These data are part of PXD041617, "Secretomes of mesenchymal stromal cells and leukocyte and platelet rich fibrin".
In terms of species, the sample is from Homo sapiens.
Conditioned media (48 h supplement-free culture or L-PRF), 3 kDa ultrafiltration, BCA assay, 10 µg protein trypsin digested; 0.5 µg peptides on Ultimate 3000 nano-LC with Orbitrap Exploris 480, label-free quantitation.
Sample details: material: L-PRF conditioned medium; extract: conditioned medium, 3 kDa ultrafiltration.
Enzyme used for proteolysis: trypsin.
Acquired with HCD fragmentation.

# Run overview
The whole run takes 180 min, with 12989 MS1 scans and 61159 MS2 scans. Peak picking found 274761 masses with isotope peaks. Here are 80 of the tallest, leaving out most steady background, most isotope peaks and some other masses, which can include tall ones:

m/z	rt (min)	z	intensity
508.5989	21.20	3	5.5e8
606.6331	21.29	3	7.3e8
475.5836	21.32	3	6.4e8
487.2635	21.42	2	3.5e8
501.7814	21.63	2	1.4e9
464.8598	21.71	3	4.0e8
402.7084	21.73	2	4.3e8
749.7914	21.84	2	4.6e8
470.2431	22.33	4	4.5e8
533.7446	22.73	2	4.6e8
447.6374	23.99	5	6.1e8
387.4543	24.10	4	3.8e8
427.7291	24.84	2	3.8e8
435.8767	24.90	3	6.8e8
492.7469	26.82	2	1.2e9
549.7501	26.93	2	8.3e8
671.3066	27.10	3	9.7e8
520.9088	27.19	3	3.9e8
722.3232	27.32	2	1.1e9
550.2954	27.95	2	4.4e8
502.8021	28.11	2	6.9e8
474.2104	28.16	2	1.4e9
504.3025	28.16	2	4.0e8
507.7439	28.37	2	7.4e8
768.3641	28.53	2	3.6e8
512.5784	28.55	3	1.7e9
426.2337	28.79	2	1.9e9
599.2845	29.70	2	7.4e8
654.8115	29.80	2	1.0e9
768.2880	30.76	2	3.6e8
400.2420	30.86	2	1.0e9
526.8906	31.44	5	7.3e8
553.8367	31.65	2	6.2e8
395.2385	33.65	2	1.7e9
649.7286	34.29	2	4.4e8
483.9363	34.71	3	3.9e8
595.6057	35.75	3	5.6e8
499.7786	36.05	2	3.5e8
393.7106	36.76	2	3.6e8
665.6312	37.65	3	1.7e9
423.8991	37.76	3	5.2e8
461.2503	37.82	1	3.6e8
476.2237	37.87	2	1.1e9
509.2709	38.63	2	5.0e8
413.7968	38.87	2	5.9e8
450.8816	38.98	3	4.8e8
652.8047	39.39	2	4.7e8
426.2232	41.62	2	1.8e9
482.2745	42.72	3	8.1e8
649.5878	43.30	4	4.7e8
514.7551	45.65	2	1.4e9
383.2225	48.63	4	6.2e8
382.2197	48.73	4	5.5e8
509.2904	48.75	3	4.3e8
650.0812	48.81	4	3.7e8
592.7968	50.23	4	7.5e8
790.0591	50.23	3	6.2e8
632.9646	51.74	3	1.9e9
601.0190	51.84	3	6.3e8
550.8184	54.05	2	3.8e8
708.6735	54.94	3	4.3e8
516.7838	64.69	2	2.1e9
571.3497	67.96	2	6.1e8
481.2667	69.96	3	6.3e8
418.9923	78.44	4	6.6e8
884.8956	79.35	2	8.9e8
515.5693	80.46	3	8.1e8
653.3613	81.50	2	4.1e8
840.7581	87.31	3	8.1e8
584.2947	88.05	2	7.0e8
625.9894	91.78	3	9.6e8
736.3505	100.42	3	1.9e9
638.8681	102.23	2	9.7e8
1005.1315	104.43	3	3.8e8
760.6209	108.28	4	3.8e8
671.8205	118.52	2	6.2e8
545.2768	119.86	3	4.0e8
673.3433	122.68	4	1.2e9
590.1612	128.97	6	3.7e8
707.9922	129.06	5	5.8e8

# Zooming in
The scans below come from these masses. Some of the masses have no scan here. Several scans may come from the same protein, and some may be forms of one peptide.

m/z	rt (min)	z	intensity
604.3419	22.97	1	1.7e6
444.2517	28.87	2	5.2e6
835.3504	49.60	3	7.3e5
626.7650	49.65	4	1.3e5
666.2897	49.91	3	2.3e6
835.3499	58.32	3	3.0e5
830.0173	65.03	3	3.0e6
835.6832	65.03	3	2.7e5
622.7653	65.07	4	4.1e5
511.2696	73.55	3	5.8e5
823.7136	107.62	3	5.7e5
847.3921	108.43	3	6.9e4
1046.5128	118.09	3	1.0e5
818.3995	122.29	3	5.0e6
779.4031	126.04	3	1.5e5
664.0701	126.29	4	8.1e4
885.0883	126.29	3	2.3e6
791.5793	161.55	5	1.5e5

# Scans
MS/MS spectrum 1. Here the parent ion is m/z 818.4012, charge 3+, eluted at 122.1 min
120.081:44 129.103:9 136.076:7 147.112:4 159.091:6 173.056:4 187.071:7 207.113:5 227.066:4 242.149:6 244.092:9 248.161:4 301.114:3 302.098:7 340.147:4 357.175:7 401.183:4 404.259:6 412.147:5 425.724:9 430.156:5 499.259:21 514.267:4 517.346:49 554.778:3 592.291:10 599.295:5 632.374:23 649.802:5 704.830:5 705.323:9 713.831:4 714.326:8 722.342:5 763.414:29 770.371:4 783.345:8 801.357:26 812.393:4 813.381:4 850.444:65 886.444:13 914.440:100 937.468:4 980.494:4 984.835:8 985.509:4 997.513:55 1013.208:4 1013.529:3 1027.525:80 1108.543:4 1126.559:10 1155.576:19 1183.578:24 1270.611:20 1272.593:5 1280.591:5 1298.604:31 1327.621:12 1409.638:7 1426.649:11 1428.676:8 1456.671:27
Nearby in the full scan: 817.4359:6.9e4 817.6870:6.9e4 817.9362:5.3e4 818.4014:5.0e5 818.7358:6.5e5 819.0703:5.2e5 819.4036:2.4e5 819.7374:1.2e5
Ions assigned: 147.112 is y1+ +K | 248.161 is y2+ +T | 404.259 is y3+ +R | 517.346 is y4+ +L | 632.374 is y5+ +D | 763.414 is y6+ +M | 850.444 is y7+ +S | 425.724 is y7++ | 997.513 is y8+ +F | 499.259 is y8++ | 1126.559 is y9+ +E | 1183.578 is y10+ +G | 592.291 is y10++ | 1298.604 is y11+ +D | 649.802 is y11++ | 1426.649 is y12+ +Q | 713.831 is y12++ | 770.371 is y13++ +L | 599.295 is b5+ | 714.326 is b6+ +D | 801.357 is b7+ +S | 401.183 is b7++ | 914.440 is b8+ +L | 1027.525 is b9+ +L | 514.267 is b9++ | 1155.576 is b10+ +Q | 1270.611 is b11+ +D | 1327.621 is b12+ +G | 1456.671 is b13+ +E | 129.103 is y1-H2O+ | 980.494 is y8-NH3+ | 1108.543 is y9-H2O+ | 554.778 is y9-H2O++ | 1280.591 is y11-H2O+ | 1409.638 is y12-NH3+ | 704.830 is y12-H2O++ | 705.323 is y12-NH3++ | 783.345 is b7-H2O+ | 886.444 is a8+ | 1428.676 is a13+ | 812.393 is precursor-H2O+++ | 173.056 is internal DG | 187.071 is internal GE | 242.149 is internal LQ | 244.092 is internal QD | 301.114 is internal QDG | 302.098 is internal DGE | 357.175 is internal LQD | 430.156 is internal QDGE | 120.081 is Imm-F
Interpretation: C(pyrocam)SVIRDSLLQDGEFSMDLRTK
Confidence: moderate
Lower-ranked matches: none
From: Profilin-1 (PFN1, P07737), if the peptide is right

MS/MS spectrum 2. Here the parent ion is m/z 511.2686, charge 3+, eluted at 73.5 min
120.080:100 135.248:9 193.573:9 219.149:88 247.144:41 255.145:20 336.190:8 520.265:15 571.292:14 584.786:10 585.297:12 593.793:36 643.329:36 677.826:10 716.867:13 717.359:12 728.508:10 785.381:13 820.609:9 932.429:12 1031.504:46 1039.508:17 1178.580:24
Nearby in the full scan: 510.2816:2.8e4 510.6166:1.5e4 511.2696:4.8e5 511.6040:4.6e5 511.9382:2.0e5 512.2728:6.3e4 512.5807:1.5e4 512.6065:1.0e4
Ions assigned: 255.145 is y2+ +HV | 1039.508 is y9+ | 520.265 is y9++ | 593.793 is y10++ +F | 643.329 is y11++ +V | 716.867 is y12++ +F | 247.144 is b2+ +VF | 584.786 is y10-H2O++ | 219.149 is a2+ | 120.080 is Imm-F
Interpretation: VFVFPRESVTDHV
Confidence: strong
Lower-ranked matches: none
From: Serum amyloid P-component (APCS, P02743)

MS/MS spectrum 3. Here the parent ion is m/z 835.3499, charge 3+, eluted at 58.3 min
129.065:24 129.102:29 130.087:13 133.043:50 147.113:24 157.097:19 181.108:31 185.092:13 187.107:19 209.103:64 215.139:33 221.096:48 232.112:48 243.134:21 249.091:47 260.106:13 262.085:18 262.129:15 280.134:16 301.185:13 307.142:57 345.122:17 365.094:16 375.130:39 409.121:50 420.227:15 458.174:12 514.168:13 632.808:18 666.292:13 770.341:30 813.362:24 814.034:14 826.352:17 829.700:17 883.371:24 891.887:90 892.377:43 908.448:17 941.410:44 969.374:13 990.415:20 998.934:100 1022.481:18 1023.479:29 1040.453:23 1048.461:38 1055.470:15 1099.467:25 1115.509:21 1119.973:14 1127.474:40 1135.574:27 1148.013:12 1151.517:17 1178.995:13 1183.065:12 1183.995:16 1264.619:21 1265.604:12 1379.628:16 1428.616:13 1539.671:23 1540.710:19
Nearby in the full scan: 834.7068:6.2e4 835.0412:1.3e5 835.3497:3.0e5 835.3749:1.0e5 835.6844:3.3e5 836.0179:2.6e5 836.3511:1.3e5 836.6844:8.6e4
Ions assigned: 147.113 is y1+ +K | 307.142 is y2+ +C(cam) | 420.227 is y3+ +L | 908.448 is y7+ | 1022.481 is y8+ +N | 1135.574 is y9+ +L | 1264.619 is y10+ +E | 632.808 is y10++ | 1379.628 is y11+ +D | 1539.671 is y12+ +C(cam) | 770.341 is y12++ | 891.887 is y14++ +NE | 941.410 is y15++ +V | 998.934 is y16++ +D | 1048.461 is y17++ +V | 1178.995 is y19++ +TC(cam) | 249.091 is b2+ +M(ox)T | 409.121 is b3+ +C(cam) | 1099.467 is b18++ | 129.102 is y1-H2O+ | 130.087 is y1-NH3+ | 826.352 is y13-NH3++ | 883.371 is y14-NH3++ | 990.415 is y16-NH3++ | 1119.973 is y18-NH3++ | 185.092 is b2-CH4SO+ | 345.122 is b3-CH4SO+ | 221.096 is a2+ | 215.139 is internal EL-CO | 232.112 is internal C(cam)V-CO | 243.134 is internal EL | 260.106 is internal C(cam)V | 262.085 is internal TC(cam) | 375.130 is internal C(cam)VD | 133.043 is Imm-C(cam)
Interpretation: M(ox)TC(cam)VDVNEC(cam)DELNNRMSLC(cam)K
Confidence: very strong
Lower-ranked matches: none
From: Latent-transforming growth factor beta-binding protein 1 (LTBP1, Q14766)

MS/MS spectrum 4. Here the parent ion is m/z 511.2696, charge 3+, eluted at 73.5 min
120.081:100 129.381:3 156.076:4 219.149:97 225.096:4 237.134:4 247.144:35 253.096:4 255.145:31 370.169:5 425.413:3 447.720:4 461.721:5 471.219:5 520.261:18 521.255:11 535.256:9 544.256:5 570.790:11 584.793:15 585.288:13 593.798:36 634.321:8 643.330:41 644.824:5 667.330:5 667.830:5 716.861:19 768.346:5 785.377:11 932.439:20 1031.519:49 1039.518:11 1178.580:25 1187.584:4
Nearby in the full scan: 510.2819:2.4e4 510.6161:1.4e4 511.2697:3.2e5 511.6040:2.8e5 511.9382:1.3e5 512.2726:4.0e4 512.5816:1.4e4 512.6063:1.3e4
The same precursor as scan 2 and at about the same time. Recurring here: scan 2's b2+, y2+, y9+, y9++, y10++, y11++ and y12++.
Ions assigned: 255.145 is y2+ +HV | 370.169 is y3+ +D | 471.219 is y4+ +T | 1039.518 is y9+ | 520.261 is y9++ | 593.798 is y10++ +F | 643.330 is y11++ +V | 716.861 is y12++ +F | 247.144 is b2+ +VF | 237.134 is y2-H2O+ | 768.346 is y7-H2O+ | 584.793 is y10-H2O++ | 585.288 is y10-NH3++ | 634.321 is y11-H2O++ | 219.149 is a2+ | 120.081 is Imm-F
Interpretation: VFVFPRESVTDHV
Confidence: very strong
Lower-ranked matches: none
From: Serum amyloid P-component (APCS, P02743)

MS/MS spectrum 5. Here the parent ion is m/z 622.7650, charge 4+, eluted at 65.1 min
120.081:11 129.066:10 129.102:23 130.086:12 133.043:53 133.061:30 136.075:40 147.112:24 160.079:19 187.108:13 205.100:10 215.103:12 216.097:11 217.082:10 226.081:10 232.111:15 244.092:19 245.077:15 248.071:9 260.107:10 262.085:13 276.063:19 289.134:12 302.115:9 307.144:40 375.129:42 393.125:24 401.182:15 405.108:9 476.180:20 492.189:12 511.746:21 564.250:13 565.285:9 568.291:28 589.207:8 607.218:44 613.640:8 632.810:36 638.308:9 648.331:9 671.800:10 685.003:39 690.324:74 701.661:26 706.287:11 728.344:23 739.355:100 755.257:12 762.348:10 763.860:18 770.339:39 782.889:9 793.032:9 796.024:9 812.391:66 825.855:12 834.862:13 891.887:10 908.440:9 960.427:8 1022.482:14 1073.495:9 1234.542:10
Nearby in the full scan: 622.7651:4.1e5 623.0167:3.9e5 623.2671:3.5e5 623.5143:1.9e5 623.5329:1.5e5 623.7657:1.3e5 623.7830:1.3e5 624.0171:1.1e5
Relative to scan 3, this peptide measures about 16.00 Da lighter. Shared peaks include scan 3's y1+, y2+, y7+, y8+, y10++, y12++ and y14++. Shifted by that mass: scan 3's b3+ to 393.125.
Ions assigned: 147.112 is y1+ +K | 307.144 is y2+ +C(cam) | 638.308 is y5+ +MSL | 908.440 is y7+ +NR | 1022.482 is y8+ +N | 511.746 is y8++ | 568.291 is y9++ +L | 632.810 is y10++ +E | 690.324 is y11++ +D | 770.339 is y12++ +C(cam) | 834.862 is y13++ +E | 891.887 is y14++ +N | 393.125 is b3+ +MTC(cam) | 492.189 is b4+ +V | 607.218 is b5+ +D | 706.287 is b6+ +V | 129.102 is y1-H2O+ | 130.086 is y1-NH3+ | 289.134 is y2-H2O+ | 825.855 is y13-H2O++ | 589.207 is b5-H2O+ | 205.100 is a2+ | 405.108 is internal EC(cam)D | 476.180 is internal TC(cam)VD | 133.043 is Imm-C(cam)
Interpretation: MTC(cam)VDVNEC(cam)DELNNRMSLC(cam)K
Confidence: very strong
Lower-ranked matches: none
From: Latent-transforming growth factor beta-binding protein 1 (LTBP1, Q14766)

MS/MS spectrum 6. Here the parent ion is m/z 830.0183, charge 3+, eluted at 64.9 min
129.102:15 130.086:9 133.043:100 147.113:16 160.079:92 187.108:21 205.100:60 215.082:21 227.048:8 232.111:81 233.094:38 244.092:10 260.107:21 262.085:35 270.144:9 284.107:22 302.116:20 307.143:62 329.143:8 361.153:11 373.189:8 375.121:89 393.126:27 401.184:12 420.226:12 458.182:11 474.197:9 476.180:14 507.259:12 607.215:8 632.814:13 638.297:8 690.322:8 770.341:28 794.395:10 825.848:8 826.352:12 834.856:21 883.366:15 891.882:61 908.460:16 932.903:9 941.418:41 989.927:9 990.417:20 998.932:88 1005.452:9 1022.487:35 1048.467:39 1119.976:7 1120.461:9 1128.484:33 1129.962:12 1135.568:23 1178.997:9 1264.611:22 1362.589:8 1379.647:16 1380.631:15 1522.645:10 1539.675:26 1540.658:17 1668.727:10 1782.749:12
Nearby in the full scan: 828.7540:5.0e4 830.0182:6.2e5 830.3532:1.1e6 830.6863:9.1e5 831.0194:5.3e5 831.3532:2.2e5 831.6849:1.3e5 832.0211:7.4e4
Same neutral mass as scan 5, in a different charge state and at about the same time. The peaks in common include that scan's y5+, y7+, y8+, y10++, y11++, y12++, y13++ and y14++.
Ions assigned: 147.113 is y1+ +K | 307.143 is y2+ +C(cam) | 420.226 is y3+ +L | 507.259 is y4+ +S | 638.297 is y5+ +M | 794.395 is y6+ +R | 908.460 is y7+ +N | 1022.487 is y8+ +N | 1135.568 is y9+ +L | 1264.611 is y10+ +E | 632.814 is y10++ | 1379.647 is y11+ +D | 690.322 is y11++ | 1539.675 is y12+ +C(cam) | 770.341 is y12++ | 1668.727 is y13+ +E | 834.856 is y13++ | 1782.749 is y14+ +N | 891.882 is y14++ | 941.418 is y15++ +V | 998.932 is y16++ +D | 1048.467 is y17++ +V | 1128.484 is y18++ +C(cam) | 1178.997 is y19++ +T | 233.094 is b2+ +MT | 393.126 is b3+ +C(cam) | 607.215 is b5+ +VD | 129.102 is y1-H2O+ | 130.086 is y1-NH3+ | 1005.452 is y8-NH3+ | 1362.589 is y11-NH3+ | 1522.645 is y12-NH3+ | 825.848 is y13-H2O++ | 826.352 is y13-NH3++ | 883.366 is y14-NH3++ | 932.903 is y15-NH3++ | 989.927 is y16-H2O++ | 990.417 is y16-NH3++ | 1119.976 is y18-NH3++ | 215.082 is b2-H2O+ | 375.121 is b3-H2O+ | 205.100 is a2+ | 232.111 is internal C(cam)V-CO | 244.092 is internal NE | 260.107 is internal C(cam)V | 262.085 is internal TC(cam) | 329.143 is internal DVN | 361.153 is internal TC(cam)V | 476.180 is internal TC(cam)VD | 133.043 is Imm-C(cam)
Interpretation: MTC(cam)VDVNEC(cam)DELNNRMSLC(cam)K
Confidence: very strong
Lower-ranked matches: none
From: Latent-transforming growth factor beta-binding protein 1 (LTBP1, Q14766)

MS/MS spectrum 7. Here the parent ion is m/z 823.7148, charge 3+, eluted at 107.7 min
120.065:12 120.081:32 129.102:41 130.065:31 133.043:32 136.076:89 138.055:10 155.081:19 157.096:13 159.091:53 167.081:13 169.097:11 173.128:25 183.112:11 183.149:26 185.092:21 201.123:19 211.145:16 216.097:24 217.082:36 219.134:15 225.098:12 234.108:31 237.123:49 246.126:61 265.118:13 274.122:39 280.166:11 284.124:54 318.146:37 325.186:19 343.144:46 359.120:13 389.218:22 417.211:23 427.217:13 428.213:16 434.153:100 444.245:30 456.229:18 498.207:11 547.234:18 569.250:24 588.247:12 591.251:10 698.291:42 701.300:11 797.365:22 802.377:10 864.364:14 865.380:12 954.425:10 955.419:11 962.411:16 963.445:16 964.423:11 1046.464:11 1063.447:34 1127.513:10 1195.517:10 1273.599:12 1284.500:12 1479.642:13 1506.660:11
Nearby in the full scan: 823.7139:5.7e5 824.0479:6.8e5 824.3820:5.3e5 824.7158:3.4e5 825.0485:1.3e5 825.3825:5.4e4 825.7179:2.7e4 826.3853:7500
Ions assigned: 120.065 is y1+ +T | 234.108 is y2+ +N | 444.245 is y4+ +PL | 1506.660 is y13+ | 274.122 is b2+ +C(cam)L | 434.153 is b3+ +C(cam) | 547.234 is b4+ +L | 701.300 is b6+ +PG | 864.364 is b7+ +Y | 963.445 is b8+ +V | 216.097 is y2-H2O+ | 217.082 is y2-NH3+ | 427.217 is y4-NH3+ | 964.423 is y8-H2O+ | 954.425 is b16-NH3++ | 133.043 is a1+ | 246.126 is a2+ | 318.146 is internal PGY | 325.186 is internal PLN | 417.211 is internal PGYV | 428.213 is internal PSDK | 136.076 is Imm-Y
Interpretation: C(cam)LC(cam)LPGYVPSDKPNYC(cam)TPLNT
Confidence: strong
Lower-ranked matches: none
From: Latent-transforming growth factor beta-binding protein 1 (LTBP1, Q14766)

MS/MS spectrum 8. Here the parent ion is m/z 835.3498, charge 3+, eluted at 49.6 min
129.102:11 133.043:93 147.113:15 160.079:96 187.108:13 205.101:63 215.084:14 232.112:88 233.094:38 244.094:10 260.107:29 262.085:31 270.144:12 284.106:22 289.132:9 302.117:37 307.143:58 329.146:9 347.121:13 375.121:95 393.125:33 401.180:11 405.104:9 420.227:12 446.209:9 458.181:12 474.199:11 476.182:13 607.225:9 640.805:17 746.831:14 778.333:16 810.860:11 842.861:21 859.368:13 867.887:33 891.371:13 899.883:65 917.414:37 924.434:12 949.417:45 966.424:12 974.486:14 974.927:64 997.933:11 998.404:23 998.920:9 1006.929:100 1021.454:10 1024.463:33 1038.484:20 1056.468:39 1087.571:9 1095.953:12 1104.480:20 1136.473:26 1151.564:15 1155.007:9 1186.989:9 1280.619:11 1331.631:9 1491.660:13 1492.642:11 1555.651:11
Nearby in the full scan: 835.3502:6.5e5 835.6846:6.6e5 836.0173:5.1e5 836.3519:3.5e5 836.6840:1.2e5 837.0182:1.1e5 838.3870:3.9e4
The same precursor as scan 3, but 9 min earlier. A modification may sit on another residue here, which would move the fragments between the two sites. The peaks in common include scan 3's y1+, y2+ and y3+.
Ions assigned: 147.113 is y1+ +K | 307.143 is y2+ +C(cam) | 420.227 is y3+ +L | 924.434 is y7+ | 1038.484 is y8+ +N | 1151.564 is y9+ +L | 1280.619 is y10+ +E | 640.805 is y10++ | 1555.651 is y12+ +C(cam)D | 778.333 is y12++ | 842.861 is y13++ +E | 899.883 is y14++ +N | 949.417 is y15++ +V | 1006.929 is y16++ +D | 1056.468 is y17++ +V | 1136.473 is y18++ +C(cam) | 1186.989 is y19++ +T | 233.094 is b2+ +MT | 393.125 is b3+ +C(cam) | 607.225 is b5+ +VD | 129.102 is y1-H2O+ | 289.132 is y2-H2O+ | 974.486 is y8-CH4SO+ | 1021.454 is y8-NH3+ | 1087.571 is y9-CH4SO+ | 1331.631 is y11-CH4SO+ | 1491.660 is y12-CH4SO+ | 810.860 is y13-CH4SO++ | 891.371 is y14-NH3++ | 917.414 is y15-CH4SO++ | 974.927 is y16-CH4SO++ | 997.933 is y16-H2O++ | 998.404 is y16-NH3++ | 1024.463 is y17-CH4SO++ | 1104.480 is y18-CH4SO++ | 215.084 is b2-H2O+ | 375.121 is b3-H2O+ | 205.101 is a2+ | 232.112 is internal C(cam)V-CO | 244.094 is internal NE | 260.107 is internal C(cam)V | 262.085 is internal TC(cam) | 329.146 is internal DVN | 405.104 is internal EC(cam)D | 474.199 is internal C(cam)VDV | 476.182 is internal TC(cam)VD | 133.043 is Imm-C(cam)
Interpretation: MTC(cam)VDVNEC(cam)DELNNRM(ox)SLC(cam)K
Confidence: very strong
Lower-ranked matches: none
From: Latent-transforming growth factor beta-binding protein 1 (LTBP1, Q14766)

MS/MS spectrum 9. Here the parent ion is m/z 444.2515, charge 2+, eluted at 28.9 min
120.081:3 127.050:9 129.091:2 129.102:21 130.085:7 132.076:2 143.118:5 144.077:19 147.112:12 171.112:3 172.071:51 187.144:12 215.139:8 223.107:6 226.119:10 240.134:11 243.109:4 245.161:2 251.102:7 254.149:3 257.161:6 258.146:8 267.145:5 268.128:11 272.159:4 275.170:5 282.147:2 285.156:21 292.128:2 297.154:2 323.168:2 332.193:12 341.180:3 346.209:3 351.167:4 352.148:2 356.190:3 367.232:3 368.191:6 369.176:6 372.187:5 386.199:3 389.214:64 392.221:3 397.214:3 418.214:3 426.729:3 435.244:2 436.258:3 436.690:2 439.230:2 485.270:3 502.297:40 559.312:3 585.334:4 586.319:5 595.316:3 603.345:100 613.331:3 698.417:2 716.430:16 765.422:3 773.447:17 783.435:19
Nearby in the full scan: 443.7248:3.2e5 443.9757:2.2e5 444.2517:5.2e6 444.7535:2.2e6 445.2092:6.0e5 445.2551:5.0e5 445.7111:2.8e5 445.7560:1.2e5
Ions assigned: 147.112 is y1+ +K | 275.170 is y2+ +Q | 332.193 is y3+ +G | 389.214 is y4+ +G | 502.297 is y5+ +L | 603.345 is y6+ +T | 716.430 is y7+ +L | 773.447 is y8+ +G | 172.071 is b2+ +NG | 285.156 is b3+ +L | 386.199 is b4+ +T | 613.331 is b7+ +LGG | 129.102 is y1-H2O+ | 130.085 is y1-NH3+ | 258.146 is y2-NH3+ | 372.187 is y4-NH3+ | 485.270 is y5-NH3+ | 585.334 is y6-H2O+ | 586.319 is y6-NH3+ | 698.417 is y7-H2O+ | 267.145 is b3-H2O+ | 268.128 is b3-NH3+ | 368.191 is b4-H2O+ | 369.176 is b4-NH3+ | 595.316 is b7-H2O+ | 144.077 is a2+ | 257.161 is a3+ | 435.244 is precursor-H2O++ | 143.118 is internal GL-CO | 171.112 is internal GL | 187.144 is internal LT-CO | 215.139 is internal LT | 243.109 is internal GGQ | 254.149 is internal GLT-H2O | 272.159 is internal GLT | 356.190 is internal LGGQ
Interpretation: NGLTLGGQK
Confidence: very strong
Lower-ranked matches: none
From: Profilin-1 (PFN1, P07737)

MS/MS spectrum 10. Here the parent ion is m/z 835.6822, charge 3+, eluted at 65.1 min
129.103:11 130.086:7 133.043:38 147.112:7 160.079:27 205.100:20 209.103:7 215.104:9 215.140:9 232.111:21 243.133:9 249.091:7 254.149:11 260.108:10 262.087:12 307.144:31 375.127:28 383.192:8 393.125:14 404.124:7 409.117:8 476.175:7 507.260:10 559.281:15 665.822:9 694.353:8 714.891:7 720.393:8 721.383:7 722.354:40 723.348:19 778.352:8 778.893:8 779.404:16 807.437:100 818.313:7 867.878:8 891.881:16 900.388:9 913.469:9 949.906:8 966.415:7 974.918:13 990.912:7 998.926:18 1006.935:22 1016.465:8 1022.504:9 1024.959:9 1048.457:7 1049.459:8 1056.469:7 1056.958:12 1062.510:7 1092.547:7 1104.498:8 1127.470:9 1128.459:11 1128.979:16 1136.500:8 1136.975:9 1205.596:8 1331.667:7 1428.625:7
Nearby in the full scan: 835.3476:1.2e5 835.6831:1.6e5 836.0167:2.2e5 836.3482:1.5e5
Ions assigned: 147.112 is y1+ +K | 307.144 is y2+ +C(cam) | 507.260 is y4+ +SL | 1022.504 is y8+ | 891.881 is y14++ | 998.926 is y16++ +DV | 1048.457 is y17++ +V | 1128.459 is y18++ +C(cam) | 249.091 is b2+ +M(ox)T | 409.117 is b3+ +C(cam) | 129.103 is y1-H2O+ | 130.086 is y1-NH3+ | 559.281 is y9-H2O++ | 818.313 is b7-H2O+ | 133.043 is Imm-C(cam)
Interpretation: M(ox)TC(cam)VDVNEC(cam)DELNNRMSLC(cam)K with an M+1 precursor
Confidence: strong
Lower-ranked matches: none
From: Latent-transforming growth factor beta-binding protein 1 (LTBP1, Q14766)

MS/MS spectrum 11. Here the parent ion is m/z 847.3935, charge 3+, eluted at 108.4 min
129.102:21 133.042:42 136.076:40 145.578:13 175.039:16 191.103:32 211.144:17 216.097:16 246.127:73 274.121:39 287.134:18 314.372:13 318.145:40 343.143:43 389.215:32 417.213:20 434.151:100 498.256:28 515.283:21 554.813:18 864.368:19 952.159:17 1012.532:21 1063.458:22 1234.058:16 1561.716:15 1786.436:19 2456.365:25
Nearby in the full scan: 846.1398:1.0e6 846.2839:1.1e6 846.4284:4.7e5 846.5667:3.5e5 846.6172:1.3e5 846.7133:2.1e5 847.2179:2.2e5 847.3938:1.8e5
Relative to scan 7, this peptide measures about 71.04 Da heavier. The peaks in common include that scan's b2+, b3+ and b7+. Shifted by that mass: that scan's y1+ to 191.103 (y2+ here), y4+ to 515.283 (y5+ here).
Ions assigned: 191.103 is y2+ +TA | 515.283 is y5+ +PLN | 274.121 is b2+ +C(cam)L | 434.151 is b3+ +C(cam) | 864.368 is b7+ | 287.134 is y3-H2O+ | 498.256 is y5-NH3+ | 133.042 is a1+ | 246.127 is a2+ | 211.144 is internal LP | 216.097 is internal NT | 318.145 is internal PGY | 417.213 is internal PGYV | 136.076 is Imm-Y
Interpretation: C(cam)LC(cam)LPGYVPSDKPNYC(cam)TPLNTA
Confidence: weak
Lower-ranked matches: none
From: Latent-transforming growth factor beta-binding protein 1 (LTBP1, Q14766), if the peptide is right

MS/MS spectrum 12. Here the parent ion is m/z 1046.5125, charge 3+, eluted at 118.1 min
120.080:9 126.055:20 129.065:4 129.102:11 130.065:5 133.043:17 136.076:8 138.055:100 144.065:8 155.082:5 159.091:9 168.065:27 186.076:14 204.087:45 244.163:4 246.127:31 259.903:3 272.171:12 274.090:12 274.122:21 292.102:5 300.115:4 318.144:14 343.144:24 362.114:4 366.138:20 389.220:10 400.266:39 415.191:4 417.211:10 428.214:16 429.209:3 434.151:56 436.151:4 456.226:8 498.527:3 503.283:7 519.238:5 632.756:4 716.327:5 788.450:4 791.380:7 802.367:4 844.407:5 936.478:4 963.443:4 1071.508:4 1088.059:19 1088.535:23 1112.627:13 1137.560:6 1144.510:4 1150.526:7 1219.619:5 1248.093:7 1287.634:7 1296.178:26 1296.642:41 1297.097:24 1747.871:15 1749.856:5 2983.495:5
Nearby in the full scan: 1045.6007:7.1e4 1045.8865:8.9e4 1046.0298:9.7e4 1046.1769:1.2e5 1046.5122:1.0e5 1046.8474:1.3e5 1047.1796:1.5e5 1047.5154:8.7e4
Compared with scan 7, this peptide measures about 668.39 Da heavier. The peaks in common include scan 7's b2+, b3+ and b8+. Moved by the same mass: that scan's y1+ to 788.450 (y7+ here), y4+ to 1112.627 (y10+ here).
Ions assigned: 503.283 is y4+ | 788.450 is y7+ +TAL | 1112.627 is y10+ +PLN | 1747.871 is y15+ | 1137.560 is y20++ | 274.122 is b2+ +C(cam)L | 434.151 is b3+ +C(cam) | 963.443 is b8+ | 129.102 is y1-H2O+ | 1287.634 is y23-NH3++ | 133.043 is a1+ | 246.127 is a2+ | 318.144 is internal PGY | 417.211 is internal PGYV | 428.214 is internal PSDK | 136.076 is Imm-Y
Interpretation: C(cam)LC(cam)LPGYVPSDKPNYC(cam)TPLNTALNLEK
Confidence: strong
Lower-ranked matches: none
From: Latent-transforming growth factor beta-binding protein 1 (LTBP1, Q14766)

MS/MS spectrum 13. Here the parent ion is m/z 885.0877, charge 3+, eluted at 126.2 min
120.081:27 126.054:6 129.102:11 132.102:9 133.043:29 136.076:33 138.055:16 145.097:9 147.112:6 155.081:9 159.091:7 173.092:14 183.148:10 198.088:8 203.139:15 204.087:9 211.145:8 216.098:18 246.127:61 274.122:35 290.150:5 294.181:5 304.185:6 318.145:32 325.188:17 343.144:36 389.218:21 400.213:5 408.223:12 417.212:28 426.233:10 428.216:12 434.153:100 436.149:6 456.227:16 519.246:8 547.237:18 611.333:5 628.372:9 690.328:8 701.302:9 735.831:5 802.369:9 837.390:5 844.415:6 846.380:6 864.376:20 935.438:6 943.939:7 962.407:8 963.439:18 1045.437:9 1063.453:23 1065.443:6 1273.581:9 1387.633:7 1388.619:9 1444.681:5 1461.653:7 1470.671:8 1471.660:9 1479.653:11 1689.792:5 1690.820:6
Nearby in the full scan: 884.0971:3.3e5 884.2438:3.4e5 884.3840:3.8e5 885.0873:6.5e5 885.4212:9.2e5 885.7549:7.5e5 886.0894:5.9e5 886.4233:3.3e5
Against scan 7, the neutral mass is about 184.12 Da heavier. Shared peaks include that scan's b2+, b3+, b4+, b6+, b7+ and b8+. Shifted by that mass: scan 7's y1+ to 304.185 (y3+ here), y4+ to 628.372 (y6+ here).
Ions assigned: 132.102 is y1+ +L | 203.139 is y2+ +A | 304.185 is y3+ +T | 628.372 is y6+ +PLN | 1690.820 is y15+ | 274.122 is b2+ +C(cam)L | 434.153 is b3+ +C(cam) | 547.237 is b4+ +L | 701.302 is b6+ +PG | 864.376 is b7+ +Y | 963.439 is b8+ +V | 400.213 is y4-H2O+ | 611.333 is y6-NH3+ | 837.390 is y15-NH3++ | 1470.671 is b13-NH3+ | 735.831 is b13-NH3++ | 133.043 is a1+ | 246.127 is a2+ | 145.097 is internal TA-CO | 155.081 is internal PG | 173.092 is internal TA | 183.148 is internal LP-CO | 198.088 is internal NT-H2O | 211.145 is internal LP | 216.098 is internal NT | 318.145 is internal PGY | 325.188 is internal PLN | 417.212 is internal PGYV | 426.233 is internal TPLN | 428.216 is internal PSDK | 136.076 is Imm-Y
Interpretation: C(cam)LC(cam)LPGYVPSDKPNYC(cam)TPLNTAL
Confidence: strong
Lower-ranked matches: none
From: Latent-transforming growth factor beta-binding protein 1 (LTBP1, Q14766)

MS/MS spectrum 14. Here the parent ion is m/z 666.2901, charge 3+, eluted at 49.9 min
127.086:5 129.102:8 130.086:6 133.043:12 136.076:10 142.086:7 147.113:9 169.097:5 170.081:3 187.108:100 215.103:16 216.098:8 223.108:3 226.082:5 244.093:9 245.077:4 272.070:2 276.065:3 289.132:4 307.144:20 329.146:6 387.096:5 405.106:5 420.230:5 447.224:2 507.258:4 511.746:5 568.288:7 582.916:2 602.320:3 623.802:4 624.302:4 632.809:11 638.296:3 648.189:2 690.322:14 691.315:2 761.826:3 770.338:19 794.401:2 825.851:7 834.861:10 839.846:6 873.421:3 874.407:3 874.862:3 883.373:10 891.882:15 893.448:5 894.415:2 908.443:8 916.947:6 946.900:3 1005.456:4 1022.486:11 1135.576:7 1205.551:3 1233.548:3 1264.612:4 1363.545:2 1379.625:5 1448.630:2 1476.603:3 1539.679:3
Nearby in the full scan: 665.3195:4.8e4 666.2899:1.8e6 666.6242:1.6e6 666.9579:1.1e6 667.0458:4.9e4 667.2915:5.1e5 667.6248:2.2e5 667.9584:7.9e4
Against scan 5, this peptide measures about 491.18 Da lighter. Shared peaks include that scan's y8+, y8++, y9++, y10++, y11++, y12++, y13++ and y14++. Moved by the same mass: that scan's b6+ to 215.103 (b2+ here).
Ions assigned: 147.113 is y1+ +K | 307.144 is y2+ +C(cam) | 420.230 is y3+ +L | 507.258 is y4+ +S | 638.296 is y5+ +M | 794.401 is y6+ +R | 908.443 is y7+ +N | 1022.486 is y8+ +N | 511.746 is y8++ | 1135.576 is y9+ +L | 568.288 is y9++ | 1264.612 is y10+ +E | 632.809 is y10++ | 690.322 is y11++ +D | 1539.679 is y12+ +C(cam) | 770.338 is y12++ | 834.861 is y13++ +E | 891.882 is y14++ +N | 215.103 is b2+ +DV | 329.146 is b3+ +N | 129.102 is y1-H2O+ | 130.086 is y1-NH3+ | 289.132 is y2-H2O+ | 1005.456 is y8-NH3+ | 623.802 is y10-H2O++ | 624.302 is y10-NH3++ | 761.826 is y12-NH3++ | 825.851 is y13-H2O++ | 883.373 is y14-NH3++ | 187.108 is a2+ | 216.098 is internal NE-CO | 226.082 is internal NE-H2O | 244.093 is internal NE | 245.077 is internal DE | 276.065 is internal C(cam)D | 387.096 is internal EC(cam)D-H2O | 405.106 is internal EC(cam)D | 133.043 is Imm-C(cam)
Interpretation: DVNEC(cam)DELNNRMSLC(cam)K
Confidence: very strong
Lower-ranked matches: none
From: Latent-transforming growth factor beta-binding protein 1 (LTBP1, Q14766)

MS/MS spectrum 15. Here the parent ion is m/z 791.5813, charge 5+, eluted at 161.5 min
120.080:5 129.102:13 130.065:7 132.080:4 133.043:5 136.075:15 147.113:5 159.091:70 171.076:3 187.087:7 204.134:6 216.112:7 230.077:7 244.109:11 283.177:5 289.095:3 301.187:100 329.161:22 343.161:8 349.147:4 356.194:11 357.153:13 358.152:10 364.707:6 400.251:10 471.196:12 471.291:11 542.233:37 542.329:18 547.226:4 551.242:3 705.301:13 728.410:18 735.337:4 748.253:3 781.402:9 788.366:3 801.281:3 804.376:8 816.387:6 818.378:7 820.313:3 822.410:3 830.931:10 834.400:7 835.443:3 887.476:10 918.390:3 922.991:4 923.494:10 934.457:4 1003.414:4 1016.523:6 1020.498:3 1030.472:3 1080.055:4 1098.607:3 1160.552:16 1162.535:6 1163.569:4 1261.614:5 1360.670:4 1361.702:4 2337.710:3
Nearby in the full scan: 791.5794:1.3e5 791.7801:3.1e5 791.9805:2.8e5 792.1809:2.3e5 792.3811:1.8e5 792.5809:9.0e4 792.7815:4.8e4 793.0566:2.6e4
Ions assigned: 147.113 is y1+ +K | 204.134 is y2+ +G | 301.187 is y3+ +P | 400.251 is y4+ +V | 471.291 is y5+ +A | 542.329 is y6+ +A | 728.410 is y7+ +W | 364.707 is y7++ | 781.402 is y15++ | 830.931 is y16++ +V | 887.476 is y17++ +I | 922.991 is y18++ +A | 1080.055 is y21++ +QDA | 171.076 is b2+ +(ac)-AG | 357.153 is b3+ +W | 471.196 is b4+ +N | 542.233 is b5+ +A | 705.301 is b6+ +Y | 818.378 is b7+ +I | 129.102 is y1-H2O+ | 283.177 is y3-H2O+ | 356.194 is y7-NH3++ | 329.161 is a3+ | 216.112 is internal GW-CO | 230.077 is internal DN | 244.109 is internal GW | 289.095 is internal C(cam)Q | 343.161 is internal IDN | 349.147 is internal NAY | 358.152 is internal GWN | 133.043 is Imm-C(cam) | 136.075 is Imm-Y | 159.091 is Imm-W
Interpretation: (ac)-AGWNAYIDNLMADGTC(cam)QDAAIVGYKDSPSVWAAVPGK
Confidence: strong
Lower-ranked matches: none
From: Profilin-1 (PFN1, P07737)

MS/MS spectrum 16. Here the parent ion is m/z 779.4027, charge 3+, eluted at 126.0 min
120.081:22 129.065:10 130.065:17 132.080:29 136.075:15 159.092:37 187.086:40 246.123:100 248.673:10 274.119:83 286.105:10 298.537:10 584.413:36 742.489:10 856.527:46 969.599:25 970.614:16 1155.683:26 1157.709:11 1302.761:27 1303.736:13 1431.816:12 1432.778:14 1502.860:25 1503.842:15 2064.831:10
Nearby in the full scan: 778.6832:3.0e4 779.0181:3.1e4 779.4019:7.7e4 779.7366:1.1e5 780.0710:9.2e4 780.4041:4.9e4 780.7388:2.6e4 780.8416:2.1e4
Ions assigned: 584.413 is y5+ | 742.489 is y7+ +GT | 856.527 is y8+ +N | 969.599 is y9+ +I | 1155.683 is y10+ +W | 1302.761 is y11+ +F | 1431.816 is y12+ +E | 1502.860 is y13+ +A | 274.119 is b2+ +SW | 246.123 is a2+ | 120.081 is Imm-F | 159.092 is Imm-W
Interpretation: SWESSSGIAEFWINGTPLVKK
Confidence: strong
Lower-ranked matches: none
From: Serum amyloid P-component (APCS, P02743)

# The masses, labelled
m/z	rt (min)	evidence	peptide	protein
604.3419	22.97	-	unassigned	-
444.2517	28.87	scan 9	NGLTLGGQK	PFN1
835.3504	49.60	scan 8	MTC(cam)VDVNEC(cam)DELNNRM(ox)SLC(cam)K	LTBP1
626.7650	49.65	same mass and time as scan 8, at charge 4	MTC(cam)VDVNEC(cam)DELNNRM(ox)SLC(cam)K	LTBP1
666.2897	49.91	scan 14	DVNEC(cam)DELNNRMSLC(cam)K	LTBP1
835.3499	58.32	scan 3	M(ox)TC(cam)VDVNEC(cam)DELNNRMSLC(cam)K	LTBP1
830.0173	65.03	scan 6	MTC(cam)VDVNEC(cam)DELNNRMSLC(cam)K	LTBP1
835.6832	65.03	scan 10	M(ox)TC(cam)VDVNEC(cam)DELNNRMSLC(cam)K with an M+1 precursor	LTBP1
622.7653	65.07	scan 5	MTC(cam)VDVNEC(cam)DELNNRMSLC(cam)K	LTBP1
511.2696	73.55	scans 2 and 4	VFVFPRESVTDHV	APCS
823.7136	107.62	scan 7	C(cam)LC(cam)LPGYVPSDKPNYC(cam)TPLNT	LTBP1
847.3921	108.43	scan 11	C(cam)LC(cam)LPGYVPSDKPNYC(cam)TPLNTA (uncertain)	LTBP1, if the peptide is right
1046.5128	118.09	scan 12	C(cam)LC(cam)LPGYVPSDKPNYC(cam)TPLNTALNLEK	LTBP1
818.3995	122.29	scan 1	C(pyrocam)SVIRDSLLQDGEFSMDLRTK (uncertain)	PFN1, if the peptide is right
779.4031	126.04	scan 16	SWESSSGIAEFWINGTPLVKK	APCS
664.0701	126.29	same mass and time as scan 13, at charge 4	C(cam)LC(cam)LPGYVPSDKPNYC(cam)TPLNTAL	LTBP1
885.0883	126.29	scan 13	C(cam)LC(cam)LPGYVPSDKPNYC(cam)TPLNTAL	LTBP1
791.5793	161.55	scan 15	(ac)-AGWNAYIDNLMADGTC(cam)QDAAIVGYKDSPSVWAAVPGK	PFN1

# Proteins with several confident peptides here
- Scans 2, 4 and 16: 2 peptides of Serum amyloid P-component (APCS, P02743). These scans cover residues 27-39 and 116-136 of its 223 residues.
- Scans 3, 5, 6, 7, 8, 10, 12, 13 and 14: 5 peptides of Latent-transforming growth factor beta-binding protein 1 (LTBP1, Q14766). These scans cover residues 1658-1677 and 1690-1716 of its 1721 residues. Scan 11 may belong here too.
- Scans 9 and 15: 2 peptides of Profilin-1 (PFN1, P07737). These scans cover residues 2-38 and 62-70 of its 140 residues. Scan 1 may belong here too.